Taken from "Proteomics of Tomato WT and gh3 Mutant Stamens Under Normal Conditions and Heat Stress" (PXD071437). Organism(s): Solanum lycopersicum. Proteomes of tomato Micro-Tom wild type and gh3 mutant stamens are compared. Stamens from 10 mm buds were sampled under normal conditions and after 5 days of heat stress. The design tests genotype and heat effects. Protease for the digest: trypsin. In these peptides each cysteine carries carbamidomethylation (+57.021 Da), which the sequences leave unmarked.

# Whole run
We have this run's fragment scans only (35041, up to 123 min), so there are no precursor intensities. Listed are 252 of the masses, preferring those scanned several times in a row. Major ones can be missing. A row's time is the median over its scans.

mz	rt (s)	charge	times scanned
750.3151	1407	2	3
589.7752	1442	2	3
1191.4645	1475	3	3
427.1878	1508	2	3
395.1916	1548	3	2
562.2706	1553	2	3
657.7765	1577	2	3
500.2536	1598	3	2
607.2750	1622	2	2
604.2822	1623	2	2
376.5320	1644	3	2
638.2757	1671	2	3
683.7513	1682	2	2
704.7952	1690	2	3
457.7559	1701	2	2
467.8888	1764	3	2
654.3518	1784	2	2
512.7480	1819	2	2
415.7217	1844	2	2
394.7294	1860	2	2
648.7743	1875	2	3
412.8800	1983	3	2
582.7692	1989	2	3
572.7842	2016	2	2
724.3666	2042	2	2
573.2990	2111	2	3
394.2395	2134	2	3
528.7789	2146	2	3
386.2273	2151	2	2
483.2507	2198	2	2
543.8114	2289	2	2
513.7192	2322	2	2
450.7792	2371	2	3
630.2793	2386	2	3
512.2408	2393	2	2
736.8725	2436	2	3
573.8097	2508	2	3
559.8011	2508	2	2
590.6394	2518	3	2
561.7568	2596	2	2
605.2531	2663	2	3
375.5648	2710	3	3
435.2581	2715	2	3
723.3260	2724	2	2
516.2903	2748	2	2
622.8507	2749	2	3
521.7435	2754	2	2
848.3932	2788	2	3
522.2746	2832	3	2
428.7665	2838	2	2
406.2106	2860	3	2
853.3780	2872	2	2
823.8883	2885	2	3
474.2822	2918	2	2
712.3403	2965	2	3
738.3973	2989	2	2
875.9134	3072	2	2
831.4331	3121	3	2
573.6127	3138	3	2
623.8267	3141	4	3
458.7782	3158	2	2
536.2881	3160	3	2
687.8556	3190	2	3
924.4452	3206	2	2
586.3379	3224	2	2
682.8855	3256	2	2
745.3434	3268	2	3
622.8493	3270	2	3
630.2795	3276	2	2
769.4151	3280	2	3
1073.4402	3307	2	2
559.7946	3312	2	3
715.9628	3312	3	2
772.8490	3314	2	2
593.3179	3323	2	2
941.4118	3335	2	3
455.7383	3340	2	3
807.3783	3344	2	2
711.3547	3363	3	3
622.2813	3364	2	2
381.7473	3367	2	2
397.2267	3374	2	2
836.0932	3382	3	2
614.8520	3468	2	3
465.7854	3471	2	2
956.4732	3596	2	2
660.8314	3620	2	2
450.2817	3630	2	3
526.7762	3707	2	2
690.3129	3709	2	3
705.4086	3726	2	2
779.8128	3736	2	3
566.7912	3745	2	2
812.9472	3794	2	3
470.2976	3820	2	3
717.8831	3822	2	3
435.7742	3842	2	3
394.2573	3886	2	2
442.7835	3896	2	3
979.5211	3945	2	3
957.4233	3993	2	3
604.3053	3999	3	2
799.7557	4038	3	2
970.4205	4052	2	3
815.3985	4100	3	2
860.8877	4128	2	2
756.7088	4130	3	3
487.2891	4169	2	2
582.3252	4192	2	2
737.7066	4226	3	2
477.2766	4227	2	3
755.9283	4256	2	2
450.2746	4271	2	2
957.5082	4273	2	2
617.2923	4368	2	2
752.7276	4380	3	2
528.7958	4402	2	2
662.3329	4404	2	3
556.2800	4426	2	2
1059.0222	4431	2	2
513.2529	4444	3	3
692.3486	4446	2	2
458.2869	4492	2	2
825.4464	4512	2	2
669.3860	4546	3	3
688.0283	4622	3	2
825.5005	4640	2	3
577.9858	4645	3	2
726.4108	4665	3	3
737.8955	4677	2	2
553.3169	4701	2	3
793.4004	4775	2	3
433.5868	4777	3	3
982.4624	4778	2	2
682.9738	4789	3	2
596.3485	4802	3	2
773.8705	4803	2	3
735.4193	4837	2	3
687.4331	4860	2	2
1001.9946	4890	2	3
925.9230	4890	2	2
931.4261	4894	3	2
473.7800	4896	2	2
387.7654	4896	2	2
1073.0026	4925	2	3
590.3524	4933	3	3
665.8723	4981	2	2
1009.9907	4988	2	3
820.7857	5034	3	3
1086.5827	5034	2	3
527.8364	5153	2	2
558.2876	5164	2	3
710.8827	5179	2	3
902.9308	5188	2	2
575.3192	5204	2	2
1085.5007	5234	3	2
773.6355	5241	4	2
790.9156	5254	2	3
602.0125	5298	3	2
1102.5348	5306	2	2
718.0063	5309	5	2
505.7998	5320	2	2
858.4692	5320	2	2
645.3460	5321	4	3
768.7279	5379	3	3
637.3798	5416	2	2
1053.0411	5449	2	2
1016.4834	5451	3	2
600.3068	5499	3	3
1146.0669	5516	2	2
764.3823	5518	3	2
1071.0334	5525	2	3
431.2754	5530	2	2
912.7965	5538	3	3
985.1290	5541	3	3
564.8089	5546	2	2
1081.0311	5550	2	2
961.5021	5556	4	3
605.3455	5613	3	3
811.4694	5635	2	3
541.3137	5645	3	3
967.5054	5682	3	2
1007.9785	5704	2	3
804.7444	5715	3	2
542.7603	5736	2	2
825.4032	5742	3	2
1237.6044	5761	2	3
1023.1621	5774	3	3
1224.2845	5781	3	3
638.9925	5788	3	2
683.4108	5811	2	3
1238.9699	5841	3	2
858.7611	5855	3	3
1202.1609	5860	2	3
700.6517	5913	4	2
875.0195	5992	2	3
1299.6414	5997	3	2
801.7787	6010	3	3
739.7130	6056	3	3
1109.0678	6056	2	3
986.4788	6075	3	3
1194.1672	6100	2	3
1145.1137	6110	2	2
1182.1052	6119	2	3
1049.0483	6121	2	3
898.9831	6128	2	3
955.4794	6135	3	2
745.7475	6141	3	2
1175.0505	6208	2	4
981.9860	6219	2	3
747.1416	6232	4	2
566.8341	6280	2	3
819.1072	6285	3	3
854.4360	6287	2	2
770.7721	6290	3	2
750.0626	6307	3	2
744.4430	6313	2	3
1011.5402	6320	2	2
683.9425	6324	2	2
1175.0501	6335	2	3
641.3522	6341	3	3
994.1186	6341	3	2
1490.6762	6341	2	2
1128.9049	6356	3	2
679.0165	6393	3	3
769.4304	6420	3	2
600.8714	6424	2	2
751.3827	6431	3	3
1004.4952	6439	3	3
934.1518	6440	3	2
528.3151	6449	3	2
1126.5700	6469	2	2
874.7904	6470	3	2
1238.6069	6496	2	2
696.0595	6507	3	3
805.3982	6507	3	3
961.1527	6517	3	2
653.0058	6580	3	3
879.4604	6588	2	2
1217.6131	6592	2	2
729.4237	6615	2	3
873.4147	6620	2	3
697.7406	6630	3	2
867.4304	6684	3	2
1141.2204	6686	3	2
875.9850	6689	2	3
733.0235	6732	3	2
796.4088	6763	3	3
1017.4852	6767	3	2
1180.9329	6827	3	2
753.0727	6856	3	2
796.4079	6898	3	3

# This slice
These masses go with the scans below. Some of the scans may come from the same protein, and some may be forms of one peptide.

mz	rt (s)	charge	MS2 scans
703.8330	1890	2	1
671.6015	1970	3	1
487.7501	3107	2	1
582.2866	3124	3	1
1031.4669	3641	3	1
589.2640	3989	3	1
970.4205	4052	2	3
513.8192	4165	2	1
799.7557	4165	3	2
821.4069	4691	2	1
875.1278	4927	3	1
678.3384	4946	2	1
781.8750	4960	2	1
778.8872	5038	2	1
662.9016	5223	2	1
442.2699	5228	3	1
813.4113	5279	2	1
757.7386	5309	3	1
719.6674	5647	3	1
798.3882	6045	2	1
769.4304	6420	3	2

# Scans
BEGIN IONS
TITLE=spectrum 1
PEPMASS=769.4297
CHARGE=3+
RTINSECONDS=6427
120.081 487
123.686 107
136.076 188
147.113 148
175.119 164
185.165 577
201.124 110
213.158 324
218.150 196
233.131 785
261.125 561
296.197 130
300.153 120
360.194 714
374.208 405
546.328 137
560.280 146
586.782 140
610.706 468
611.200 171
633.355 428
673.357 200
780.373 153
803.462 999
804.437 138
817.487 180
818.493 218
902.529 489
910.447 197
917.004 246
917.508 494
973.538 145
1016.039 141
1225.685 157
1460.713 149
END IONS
What each peak is:
mz,ion
147.113,y1 +K
218.150,y2 +A
817.487,y7
1225.685,y11
917.004,y16(2+)
973.538,y17(2+) +L
213.158,b2 +IV
360.194,b3 +M[+15.9949]
917.508,b8
201.124,y2-NH3
296.197,b3-CH4SO
185.165,a2
374.208,internal-LPY
120.081,immonium F
136.076,immonium Y
818.493,y7 isotope
Peptide: IVM[+15.9949]LPYLAYGHITPFLELAK at M+1 90%

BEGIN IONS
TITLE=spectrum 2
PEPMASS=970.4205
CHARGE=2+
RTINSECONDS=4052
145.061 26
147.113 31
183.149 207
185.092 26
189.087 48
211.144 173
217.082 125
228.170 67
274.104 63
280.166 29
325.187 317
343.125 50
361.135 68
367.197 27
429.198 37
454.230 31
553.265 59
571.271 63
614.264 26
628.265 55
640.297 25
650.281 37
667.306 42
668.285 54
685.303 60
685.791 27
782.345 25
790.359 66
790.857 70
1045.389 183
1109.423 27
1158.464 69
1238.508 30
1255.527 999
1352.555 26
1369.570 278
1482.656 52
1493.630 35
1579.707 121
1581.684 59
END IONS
What each peak is: none made
Peptide: unknown

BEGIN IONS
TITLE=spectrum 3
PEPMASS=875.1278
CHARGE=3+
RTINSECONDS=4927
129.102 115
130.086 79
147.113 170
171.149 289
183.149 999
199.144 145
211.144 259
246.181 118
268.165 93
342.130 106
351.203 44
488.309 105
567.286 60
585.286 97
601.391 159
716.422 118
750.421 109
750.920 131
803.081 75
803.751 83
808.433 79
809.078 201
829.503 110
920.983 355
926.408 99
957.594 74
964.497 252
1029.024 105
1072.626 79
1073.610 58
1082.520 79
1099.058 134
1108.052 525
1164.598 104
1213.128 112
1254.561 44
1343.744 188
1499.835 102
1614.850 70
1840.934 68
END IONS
What each peak is:
mz,ion
147.113,y1 +K
246.181,y2 +V
488.309,y4 +EL
601.391,y5 +I
716.422,y6 +D
829.503,y7 +I
957.594,y8 +K
1072.626,y9 +D
1343.744,y12 +GDV
1499.835,y14 +GV
750.421,y14(2+)
1614.850,y15 +D
920.983,y17(2+) +PE
964.497,y18(2+) +S
1029.024,y19(2+) +E
1108.052,y21(2+) +GT
1164.598,y22(2+) +I
1213.128,y23(2+) +P
809.078,y23(3+)
199.144,b2 +VV
129.102,y1-H2O
130.086,y1-NH3
1099.058,y21-H2O(2+)
171.149,a2
183.149,internal-PI-CO
211.144,internal-PI
268.165,internal-PIG
342.130,internal-PED
585.286,internal-PIGTES
750.920,y14(2+) isotope
Peptide: VVPIGTESPEDGVGDVDKIDIELVK 99%

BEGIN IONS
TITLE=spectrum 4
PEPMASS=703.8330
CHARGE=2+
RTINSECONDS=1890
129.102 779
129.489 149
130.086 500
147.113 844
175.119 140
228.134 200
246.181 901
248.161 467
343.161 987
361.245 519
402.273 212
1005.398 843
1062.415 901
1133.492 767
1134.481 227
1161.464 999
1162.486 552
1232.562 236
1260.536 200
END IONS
What each peak is:
mz,ion
147.113,y1 +K
246.181,y2 +V
402.273,y4 +GV
1005.398,b8
1062.415,b9 +G
1161.464,b10 +V
1260.536,b11 +V
129.102,y1-H2O
130.086,y1-NH3
1133.492,a10
1232.562,a11
Peptide: SQREEEMDGVVK 90%

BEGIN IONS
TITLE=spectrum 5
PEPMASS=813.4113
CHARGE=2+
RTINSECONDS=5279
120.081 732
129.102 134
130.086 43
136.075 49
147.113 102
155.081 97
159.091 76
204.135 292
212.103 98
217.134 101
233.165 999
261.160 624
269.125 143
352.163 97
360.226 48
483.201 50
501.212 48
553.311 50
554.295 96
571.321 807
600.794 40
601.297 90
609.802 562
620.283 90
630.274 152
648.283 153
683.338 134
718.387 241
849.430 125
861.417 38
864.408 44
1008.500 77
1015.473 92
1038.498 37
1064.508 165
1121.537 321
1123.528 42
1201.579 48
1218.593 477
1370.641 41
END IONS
What each peak is:
mz,ion
147.113,y1 +K
204.135,y2 +G
360.226,y4 +GV
571.321,y6 +PN
718.387,y7 +F
849.430,y8 +M
1121.537,y12
1218.593,y13 +P
609.802,y13(2+)
683.338,y14(2+) +F
261.160,b2 +FI
129.102,y1-H2O
130.086,y1-NH3
554.295,y6-NH3
1201.579,y13-NH3
600.794,y13-H2O(2+)
233.165,a2
155.081,internal-PG
212.103,internal-PN
269.125,internal-PNG
501.212,internal-PGGGTM
120.081,immonium F
Peptide: FIFPGGGTMFPNGVGK 99%

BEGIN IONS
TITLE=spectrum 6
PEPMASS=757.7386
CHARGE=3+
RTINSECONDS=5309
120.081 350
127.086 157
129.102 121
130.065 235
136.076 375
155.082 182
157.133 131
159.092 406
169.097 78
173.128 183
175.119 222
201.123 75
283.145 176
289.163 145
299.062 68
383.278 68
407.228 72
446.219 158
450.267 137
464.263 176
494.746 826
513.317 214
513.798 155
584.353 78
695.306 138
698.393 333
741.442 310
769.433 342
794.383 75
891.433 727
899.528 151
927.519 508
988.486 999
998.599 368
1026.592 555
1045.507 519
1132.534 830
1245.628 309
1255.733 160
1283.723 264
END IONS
What each peak is:
mz,ion
175.119,y1 +R
289.163,y2 +N
695.306,y5 +NYE
794.383,y6 +V
891.433,y7 +P
446.219,y7(2+)
988.486,y8 +P
494.746,y8(2+)
1045.507,y9 +G
1132.534,y10 +S
1245.628,y11 +L
383.278,b3 +ILR
741.442,b7
927.519,b8 +W
464.263,b8(2+)
1026.592,b9 +V
513.798,b9(2+)
1283.723,b12 +LSG
899.528,a8
998.599,a9
1255.733,a12
127.086,internal-PG-CO
155.082,internal-PG
173.128,internal-LS-CO
201.123,internal-LS
120.081,immonium F
136.076,immonium Y
159.092,immonium W
Peptide: ILRPGGFWVLSGPPVNYENR 99%
Probably co-isolated: AIGFIDM[+15.9949]M[+15.9949]IDYSIANAPLQR/3 at m/z 757.71, with y4 513.317, y5 584.353, y6 698.393, y7 769.433

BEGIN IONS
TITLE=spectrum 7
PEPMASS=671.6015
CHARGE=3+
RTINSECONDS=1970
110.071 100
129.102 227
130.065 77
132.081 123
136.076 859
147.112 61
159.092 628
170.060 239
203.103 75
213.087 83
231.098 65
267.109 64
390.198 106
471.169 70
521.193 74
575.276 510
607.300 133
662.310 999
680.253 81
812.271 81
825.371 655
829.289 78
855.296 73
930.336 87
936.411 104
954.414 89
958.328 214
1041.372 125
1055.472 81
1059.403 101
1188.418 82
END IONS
What each peak is:
mz,ion
147.112,y1 +K
390.198,y3 +NE
575.276,y5 +GQ
662.310,y6 +S
825.371,y7 +Y
954.414,y8 +E
1055.472,y9 +T
829.289,b6
958.328,b7 +E
1188.418,b9 +TE
129.102,y1-H2O
936.411,y8-H2O
1041.372,b8-H2O
521.193,b8-H2O(2+)
930.336,a7
203.103,internal-ET-CO
213.087,internal-ET-H2O
231.098,internal-ET
267.109,internal-HE
110.071,immonium H
136.076,immonium Y
159.092,immonium W
Peptide: WSCHEEETEYSGQNEK 99%

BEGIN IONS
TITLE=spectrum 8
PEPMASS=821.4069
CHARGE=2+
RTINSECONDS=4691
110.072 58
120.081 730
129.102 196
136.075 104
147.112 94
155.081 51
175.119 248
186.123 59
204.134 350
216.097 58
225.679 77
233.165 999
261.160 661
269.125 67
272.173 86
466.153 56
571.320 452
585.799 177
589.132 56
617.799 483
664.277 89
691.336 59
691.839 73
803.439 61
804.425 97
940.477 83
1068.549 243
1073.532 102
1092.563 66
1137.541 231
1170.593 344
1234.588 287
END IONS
Against scan 5, the neutral mass is about 15.99 Da heavier. Recurring here: scan 5's b2, y1, y2 and y6. Moved by the same mass, divided by the ion's charge: that scan's y12 to 1137.541, y13 to 1234.588, y13(2+) to 617.799, y14(2+) to 691.336.
What each peak is:
mz,ion
147.112,y1 +K
204.134,y2 +G
571.320,y6
1137.541,y12
1234.588,y13 +P
617.799,y13(2+)
691.336,y14(2+) +F
261.160,b2 +FI
129.102,y1-H2O
186.123,y2-H2O
1073.532,y12-CH4SO
1170.593,y13-CH4SO
585.799,y13-CH4SO(2+)
233.165,a2
155.081,internal-PG
216.097,internal-GGT
269.125,internal-PNG
120.081,immonium F
691.839,y14(2+) isotope
Peptide: FIFPGGGTM[+15.9949]FPNGVGK 90%

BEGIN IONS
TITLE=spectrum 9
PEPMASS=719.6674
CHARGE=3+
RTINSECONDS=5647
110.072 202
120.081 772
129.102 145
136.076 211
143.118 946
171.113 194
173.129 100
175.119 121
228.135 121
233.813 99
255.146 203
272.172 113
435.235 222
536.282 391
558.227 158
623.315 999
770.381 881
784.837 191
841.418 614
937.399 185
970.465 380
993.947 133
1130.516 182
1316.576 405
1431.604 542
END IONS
What each peak is:
mz,ion
175.119,y1 +R
272.172,y2 +P
435.235,y3 +Y
536.282,y4 +T
623.315,y5 +S
770.381,y6 +F
970.465,y8 +EA
1431.604,y11 +DWC
784.837,y12(2+) +H
937.399,y15(2+) +GTF
993.947,y16(2+) +I
171.113,b2 +GL
841.418,b8
1316.576,b11 +WCE
255.146,y2-NH3
143.118,a2
110.072,immonium H
120.081,immonium F
136.076,immonium Y
Peptide: GLIGTFHDWCEAFSTYPR 99%

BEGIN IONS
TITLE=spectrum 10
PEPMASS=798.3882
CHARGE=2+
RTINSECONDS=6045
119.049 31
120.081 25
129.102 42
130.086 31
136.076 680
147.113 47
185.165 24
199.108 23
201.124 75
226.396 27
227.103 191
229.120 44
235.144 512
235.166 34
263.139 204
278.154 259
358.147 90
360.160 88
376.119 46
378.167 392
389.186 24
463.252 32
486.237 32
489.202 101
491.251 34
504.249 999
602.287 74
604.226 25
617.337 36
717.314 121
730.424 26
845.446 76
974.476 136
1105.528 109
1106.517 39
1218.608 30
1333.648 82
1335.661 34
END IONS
What each peak is:
mz,ion
147.113,y1 +K
278.154,y2 +M
504.249,y4 +PE
617.337,y5 +I
730.424,y6 +L
845.446,y7 +D
1105.528,y9 +ME
1218.608,y10 +L
1333.648,y11 +D
263.139,b2 +YV
378.167,b3 +D
491.251,b4 +L
129.102,y1-H2O
130.086,y1-NH3
389.186,y3-H2O
486.237,y4-H2O
360.160,b3-H2O
235.144,a2
199.108,internal-PE-CO
201.124,internal-DL-CO
227.103,internal-PE
229.120,internal-DL
376.119,internal-MED
489.202,internal-DLME
136.076,immonium Y
Peptide: YVDLMEDLIPEMK 99%

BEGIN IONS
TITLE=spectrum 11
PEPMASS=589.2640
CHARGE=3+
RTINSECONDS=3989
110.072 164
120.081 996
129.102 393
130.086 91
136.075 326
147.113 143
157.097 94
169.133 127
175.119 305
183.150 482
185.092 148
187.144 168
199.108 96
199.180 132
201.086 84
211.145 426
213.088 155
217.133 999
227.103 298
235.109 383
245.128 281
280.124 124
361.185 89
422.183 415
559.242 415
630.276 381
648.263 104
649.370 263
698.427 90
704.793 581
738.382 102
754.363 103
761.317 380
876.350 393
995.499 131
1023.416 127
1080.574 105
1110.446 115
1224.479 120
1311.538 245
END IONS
What each peak is:
mz,ion
175.119,y1 +R
422.183,y3 +CS
559.242,y4 +H
280.124,y4(2+)
630.276,y5 +A
761.317,y6 +M
876.350,y7 +D
1023.416,y8 +F
1110.446,y9 +S
1224.479,y10 +N
1311.538,y11 +S
704.793,y12(2+) +P
211.145,b2 +LP
245.128,y2-NH3
183.150,a2
157.097,internal-PS-CO
185.092,internal-PS
235.109,internal-SF
648.263,internal-PSNSFD
110.072,immonium H
120.081,immonium F
Peptide: LPFPSNSFDMAHCSR 99%

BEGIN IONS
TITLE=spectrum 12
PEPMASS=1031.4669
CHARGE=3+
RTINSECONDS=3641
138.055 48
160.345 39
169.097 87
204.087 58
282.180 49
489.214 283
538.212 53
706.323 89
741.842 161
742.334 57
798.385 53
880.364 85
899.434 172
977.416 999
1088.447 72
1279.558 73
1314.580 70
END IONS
What each peak is: none made
Peptide: unidentified

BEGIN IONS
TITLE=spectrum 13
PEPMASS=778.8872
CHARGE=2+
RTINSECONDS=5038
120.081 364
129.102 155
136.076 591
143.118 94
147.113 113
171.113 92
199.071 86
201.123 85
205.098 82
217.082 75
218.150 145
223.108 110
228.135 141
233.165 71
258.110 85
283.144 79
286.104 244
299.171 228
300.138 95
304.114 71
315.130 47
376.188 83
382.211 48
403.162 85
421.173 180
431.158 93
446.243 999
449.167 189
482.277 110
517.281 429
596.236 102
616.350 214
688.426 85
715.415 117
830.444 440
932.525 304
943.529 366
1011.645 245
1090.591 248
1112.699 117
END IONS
What each peak is:
mz,ion
147.113,y1 +K
218.150,y2 +A
446.243,y4 +PM
517.281,y5 +A
616.350,y6 +V
715.415,y7 +V
830.444,y8 +D
943.529,y9 +I
1090.591,y10 +F
217.082,b2 +ES
304.114,b3 +S
129.102,y1-H2O
201.123,y2-NH3
199.071,b2-H2O
286.104,b3-H2O
449.167,b4-H2O
596.236,b5-H2O
143.118,internal-VA-CO
171.113,internal-VA
300.138,internal-APM
376.188,internal-FID
120.081,immonium F
136.076,immonium Y
Peptide: ESSYFIDVVAPMAK 99%
Probably co-isolated: ADQETPLILSVELK/2 at m/z 778.43, with b3 315.130, y6 688.426, y9 1011.645, y10 1112.699

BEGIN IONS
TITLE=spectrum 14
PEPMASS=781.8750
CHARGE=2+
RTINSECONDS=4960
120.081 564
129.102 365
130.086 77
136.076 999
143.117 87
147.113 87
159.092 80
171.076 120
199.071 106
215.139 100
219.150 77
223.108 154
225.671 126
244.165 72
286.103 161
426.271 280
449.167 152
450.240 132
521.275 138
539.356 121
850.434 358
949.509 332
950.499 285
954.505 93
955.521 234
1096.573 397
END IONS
What each peak is:
mz,ion
147.113,y1 +K
450.240,y4 +TMA
521.275,y5 +A
850.434,y8 +DTI
949.509,y9 +V
1096.573,y10 +F
129.102,y1-H2O
130.086,y1-NH3
199.071,b2-H2O
286.103,b3-H2O
449.167,b4-H2O
215.139,internal-TI
120.081,immonium F
136.076,immonium Y
Peptide: ESSYFVDTIATMAK 90%

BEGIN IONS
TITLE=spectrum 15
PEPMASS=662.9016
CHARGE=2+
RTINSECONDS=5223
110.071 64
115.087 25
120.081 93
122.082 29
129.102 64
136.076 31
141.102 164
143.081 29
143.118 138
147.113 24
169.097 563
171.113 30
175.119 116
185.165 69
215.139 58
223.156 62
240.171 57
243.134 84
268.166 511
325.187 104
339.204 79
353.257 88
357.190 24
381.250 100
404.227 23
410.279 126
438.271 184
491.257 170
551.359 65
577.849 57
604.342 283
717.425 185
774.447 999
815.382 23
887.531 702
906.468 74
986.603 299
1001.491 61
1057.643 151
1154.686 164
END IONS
What each peak is:
mz,ion
175.119,y1 +R
404.227,y3 +TQ
491.257,y4 +S
604.342,y5 +I
717.425,y6 +I
774.447,y7 +G
887.531,y8 +L
986.603,y9 +V
1057.643,y10 +A
1154.686,y11 +P
577.849,y11(2+)
171.113,b2 +GI
268.166,b3 +P
339.204,b4 +A
438.271,b5 +V
551.359,b6 +L
143.118,a2
240.171,a3
410.279,a5
141.102,internal-PA-CO
169.097,internal-PA
381.250,internal-IPAV
Peptide: GIPAVLGIISTQR 99%

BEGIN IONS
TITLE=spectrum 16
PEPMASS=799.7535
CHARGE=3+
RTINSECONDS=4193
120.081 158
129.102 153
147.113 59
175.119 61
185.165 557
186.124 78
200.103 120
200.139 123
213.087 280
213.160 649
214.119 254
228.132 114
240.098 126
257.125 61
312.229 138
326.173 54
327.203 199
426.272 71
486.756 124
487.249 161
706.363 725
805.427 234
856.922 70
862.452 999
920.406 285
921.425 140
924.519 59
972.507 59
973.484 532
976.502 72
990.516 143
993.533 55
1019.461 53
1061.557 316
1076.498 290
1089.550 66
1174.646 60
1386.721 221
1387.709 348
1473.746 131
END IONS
What each peak is:
mz,ion
147.113,y1 +K
924.519,y7
214.119,b2 +NV
1386.721,b11
1473.746,b12 +S
129.102,y1-H2O
993.533,y8-H2O
186.124,a2
Peptide: NVPYDWINKQKSNQHWLVK 60%; else anything else 40%

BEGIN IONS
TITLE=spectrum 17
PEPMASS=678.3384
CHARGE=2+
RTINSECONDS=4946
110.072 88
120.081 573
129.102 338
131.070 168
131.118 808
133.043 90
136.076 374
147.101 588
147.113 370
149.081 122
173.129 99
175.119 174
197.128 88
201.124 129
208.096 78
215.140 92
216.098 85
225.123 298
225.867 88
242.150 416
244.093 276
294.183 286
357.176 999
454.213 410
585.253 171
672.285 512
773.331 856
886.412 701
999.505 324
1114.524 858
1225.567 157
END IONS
What each peak is:
mz,ion
147.113,y1 +K
294.183,y2 +F
454.213,y3 +C
585.253,y4 +M
672.285,y5 +S
773.331,y6 +T
886.412,y7 +L
999.505,y8 +L
1114.524,y9 +D
242.150,b2 +LQ
357.176,b3 +D
129.102,y1-H2O
1225.567,y10-NH3
225.123,b2-NH3
197.128,internal-LT-H2O
215.140,internal-LT
216.098,internal-QD-CO
244.093,internal-QD
120.081,immonium F
133.043,immonium C(cam)
Peptide: LQDLLTSMCFK 99%

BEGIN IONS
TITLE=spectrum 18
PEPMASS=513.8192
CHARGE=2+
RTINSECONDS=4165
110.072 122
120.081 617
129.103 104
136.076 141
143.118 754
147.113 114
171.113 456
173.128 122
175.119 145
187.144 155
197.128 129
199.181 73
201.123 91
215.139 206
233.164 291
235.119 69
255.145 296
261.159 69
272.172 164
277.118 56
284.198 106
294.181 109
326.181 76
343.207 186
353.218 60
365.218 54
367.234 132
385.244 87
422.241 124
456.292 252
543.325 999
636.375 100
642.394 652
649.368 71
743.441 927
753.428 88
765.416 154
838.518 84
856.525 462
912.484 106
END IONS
What each peak is:
mz,ion
175.119,y1 +R
272.172,y2 +P
343.207,y3 +A
456.292,y4 +L
543.325,y5 +S
642.394,y6 +V
743.441,y7 +T
856.525,y8 +L
171.113,b2 +GI
284.198,b3 +L
385.244,b4 +T
255.145,y2-NH3
326.181,y3-NH3
838.518,y8-H2O
367.234,b4-H2O
143.118,a2
173.128,internal-TV-CO
187.144,internal-LT-CO
197.128,internal-LT-H2O
201.123,internal-TV
215.139,internal-LT
Peptide: GILTVSLAPR 99%

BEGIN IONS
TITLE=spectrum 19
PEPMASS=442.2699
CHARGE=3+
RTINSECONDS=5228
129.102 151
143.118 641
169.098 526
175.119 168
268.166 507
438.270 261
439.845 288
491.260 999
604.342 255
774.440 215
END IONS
The same neutral mass as scan 15, at another charge and at about the same time. The peaks in common include that scan's b3, b5, y1, y4, y5 and y7.
What each peak is:
mz,ion
175.119,y1 +R
491.260,y4 +STQ
604.342,y5 +I
774.440,y7 +GI
268.166,b3 +GIP
438.270,b5 +AV
143.118,a2
169.098,internal-PA
Peptide: GIPAVLGIISTQR 99%

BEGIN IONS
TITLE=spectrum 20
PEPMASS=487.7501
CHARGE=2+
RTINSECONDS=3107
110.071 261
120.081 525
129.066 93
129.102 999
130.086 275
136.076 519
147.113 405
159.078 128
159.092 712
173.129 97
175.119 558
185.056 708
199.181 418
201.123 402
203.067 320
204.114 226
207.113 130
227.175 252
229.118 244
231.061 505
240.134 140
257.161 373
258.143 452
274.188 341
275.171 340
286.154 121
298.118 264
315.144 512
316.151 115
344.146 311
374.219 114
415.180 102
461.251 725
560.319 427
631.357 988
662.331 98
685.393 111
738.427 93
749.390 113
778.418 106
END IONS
What each peak is:
mz,ion
147.113,y1 +K
275.171,y2 +Q
461.251,y3 +W
560.319,y4 +V
631.357,y5 +A
231.061,b2 +DD
344.146,b3 +I
415.180,b4 +A
129.102,y1-H2O
130.086,y1-NH3
257.161,y2-H2O
258.143,y2-NH3
203.067,a2
316.151,a3
201.123,internal-DI-CO
229.118,internal-DI
286.154,internal-VW
315.144,internal-WQ
159.092,immonium W
Peptide: DDIAVWQK 99%

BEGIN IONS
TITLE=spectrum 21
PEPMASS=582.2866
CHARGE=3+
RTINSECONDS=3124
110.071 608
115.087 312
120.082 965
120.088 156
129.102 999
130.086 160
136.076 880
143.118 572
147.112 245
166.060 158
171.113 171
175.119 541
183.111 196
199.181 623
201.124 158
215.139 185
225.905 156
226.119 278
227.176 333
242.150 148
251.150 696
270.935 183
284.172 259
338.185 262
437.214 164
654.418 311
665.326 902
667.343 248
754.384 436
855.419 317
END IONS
What each peak is:
mz,ion
175.119,y1 +R
338.185,y2 +Y
667.343,y5 +SIE
754.384,y6 +S
855.419,y7 +T
251.150,b2 +LH
437.214,b4 +AD
665.326,b6 +LD
183.111,internal-SI-H2O
201.124,internal-SI
226.119,internal-PQ
110.071,immonium H
136.076,immonium Y
Peptide: LHADLDPQTSSIEYR 99%

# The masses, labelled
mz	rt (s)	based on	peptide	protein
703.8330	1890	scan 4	SQREEEMDGVVK	Glycosyltransferase (A0A3Q7H9X4)
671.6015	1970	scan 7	WSCHEEETEYSGQNEK	Methyltransferase (A0A3Q7IMD4)
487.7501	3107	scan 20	DDIAVWQK	Methyltransferase (A0A3Q7IMD4)
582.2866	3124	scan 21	LHADLDPQTSSIEYR	COQ3
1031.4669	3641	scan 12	not assigned	-
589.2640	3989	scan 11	LPFPSNSFDMAHCSR	Methyltransferase (A0A3Q7IMD4)
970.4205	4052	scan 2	not assigned	-
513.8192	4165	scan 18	GILTVSLAPR	Methyltransferase (A0A3Q7IMD4)
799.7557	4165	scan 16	NVPYDWINKQKSNQHWLVK (uncertain)	Methyltransferase (A0A3Q7IMD4), if the peptide is right
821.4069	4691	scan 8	FIFPGGGTM[+15.9949]FPNGVGK	Methyltransferase (A0A3Q7IMD4)
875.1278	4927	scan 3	VVPIGTESPEDGVGDVDKIDIELVK	Glycosyltransferase (A0A3Q7H9X4)
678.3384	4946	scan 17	LQDLLTSMCFK	Methyltransferase (A0A3Q7IMD4)
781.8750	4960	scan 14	ESSYFVDTIATMAK	a variant or close relative of Methyltransferase (A0A3Q7IMD4)
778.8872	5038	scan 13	ESSYFIDVVAPMAK	Methyltransferase (A0A3Q7IMD4)
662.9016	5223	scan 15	GIPAVLGIISTQR	Methyltransferase (A0A3Q7IMD4)
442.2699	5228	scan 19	GIPAVLGIISTQR	Methyltransferase (A0A3Q7IMD4)
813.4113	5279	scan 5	FIFPGGGTMFPNGVGK	Methyltransferase (A0A3Q7IMD4)
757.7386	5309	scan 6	ILRPGGFWVLSGPPVNYENR	Methyltransferase (A0A3Q7IMD4)
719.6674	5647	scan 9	GLIGTFHDWCEAFSTYPR	Methyltransferase (A0A3Q7IMD4)
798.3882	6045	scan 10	YVDLMEDLIPEMK	Methyltransferase (A0A3Q7IMD4)
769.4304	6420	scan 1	IVM[+15.9949]LPYLAYGHITPFLELAK at M+1	Glycosyltransferase (A0A3Q7H9X4)

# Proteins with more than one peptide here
- Scans 1, 3 and 4: 3 peptides of Glycosyltransferase (A0A3Q7H9X4). These scans cover residues 6-25, 220-244 and 417-428 of its 441 residues.
- Scans 5, 6, 7, 8, 9, 10, 11, 13, 14, 15, 17, 18, 19 and 20: 12 peptides of Methyltransferase (LOC101251208, A0A3Q7IMD4) or of its close relatives. Scan 16 may belong here too.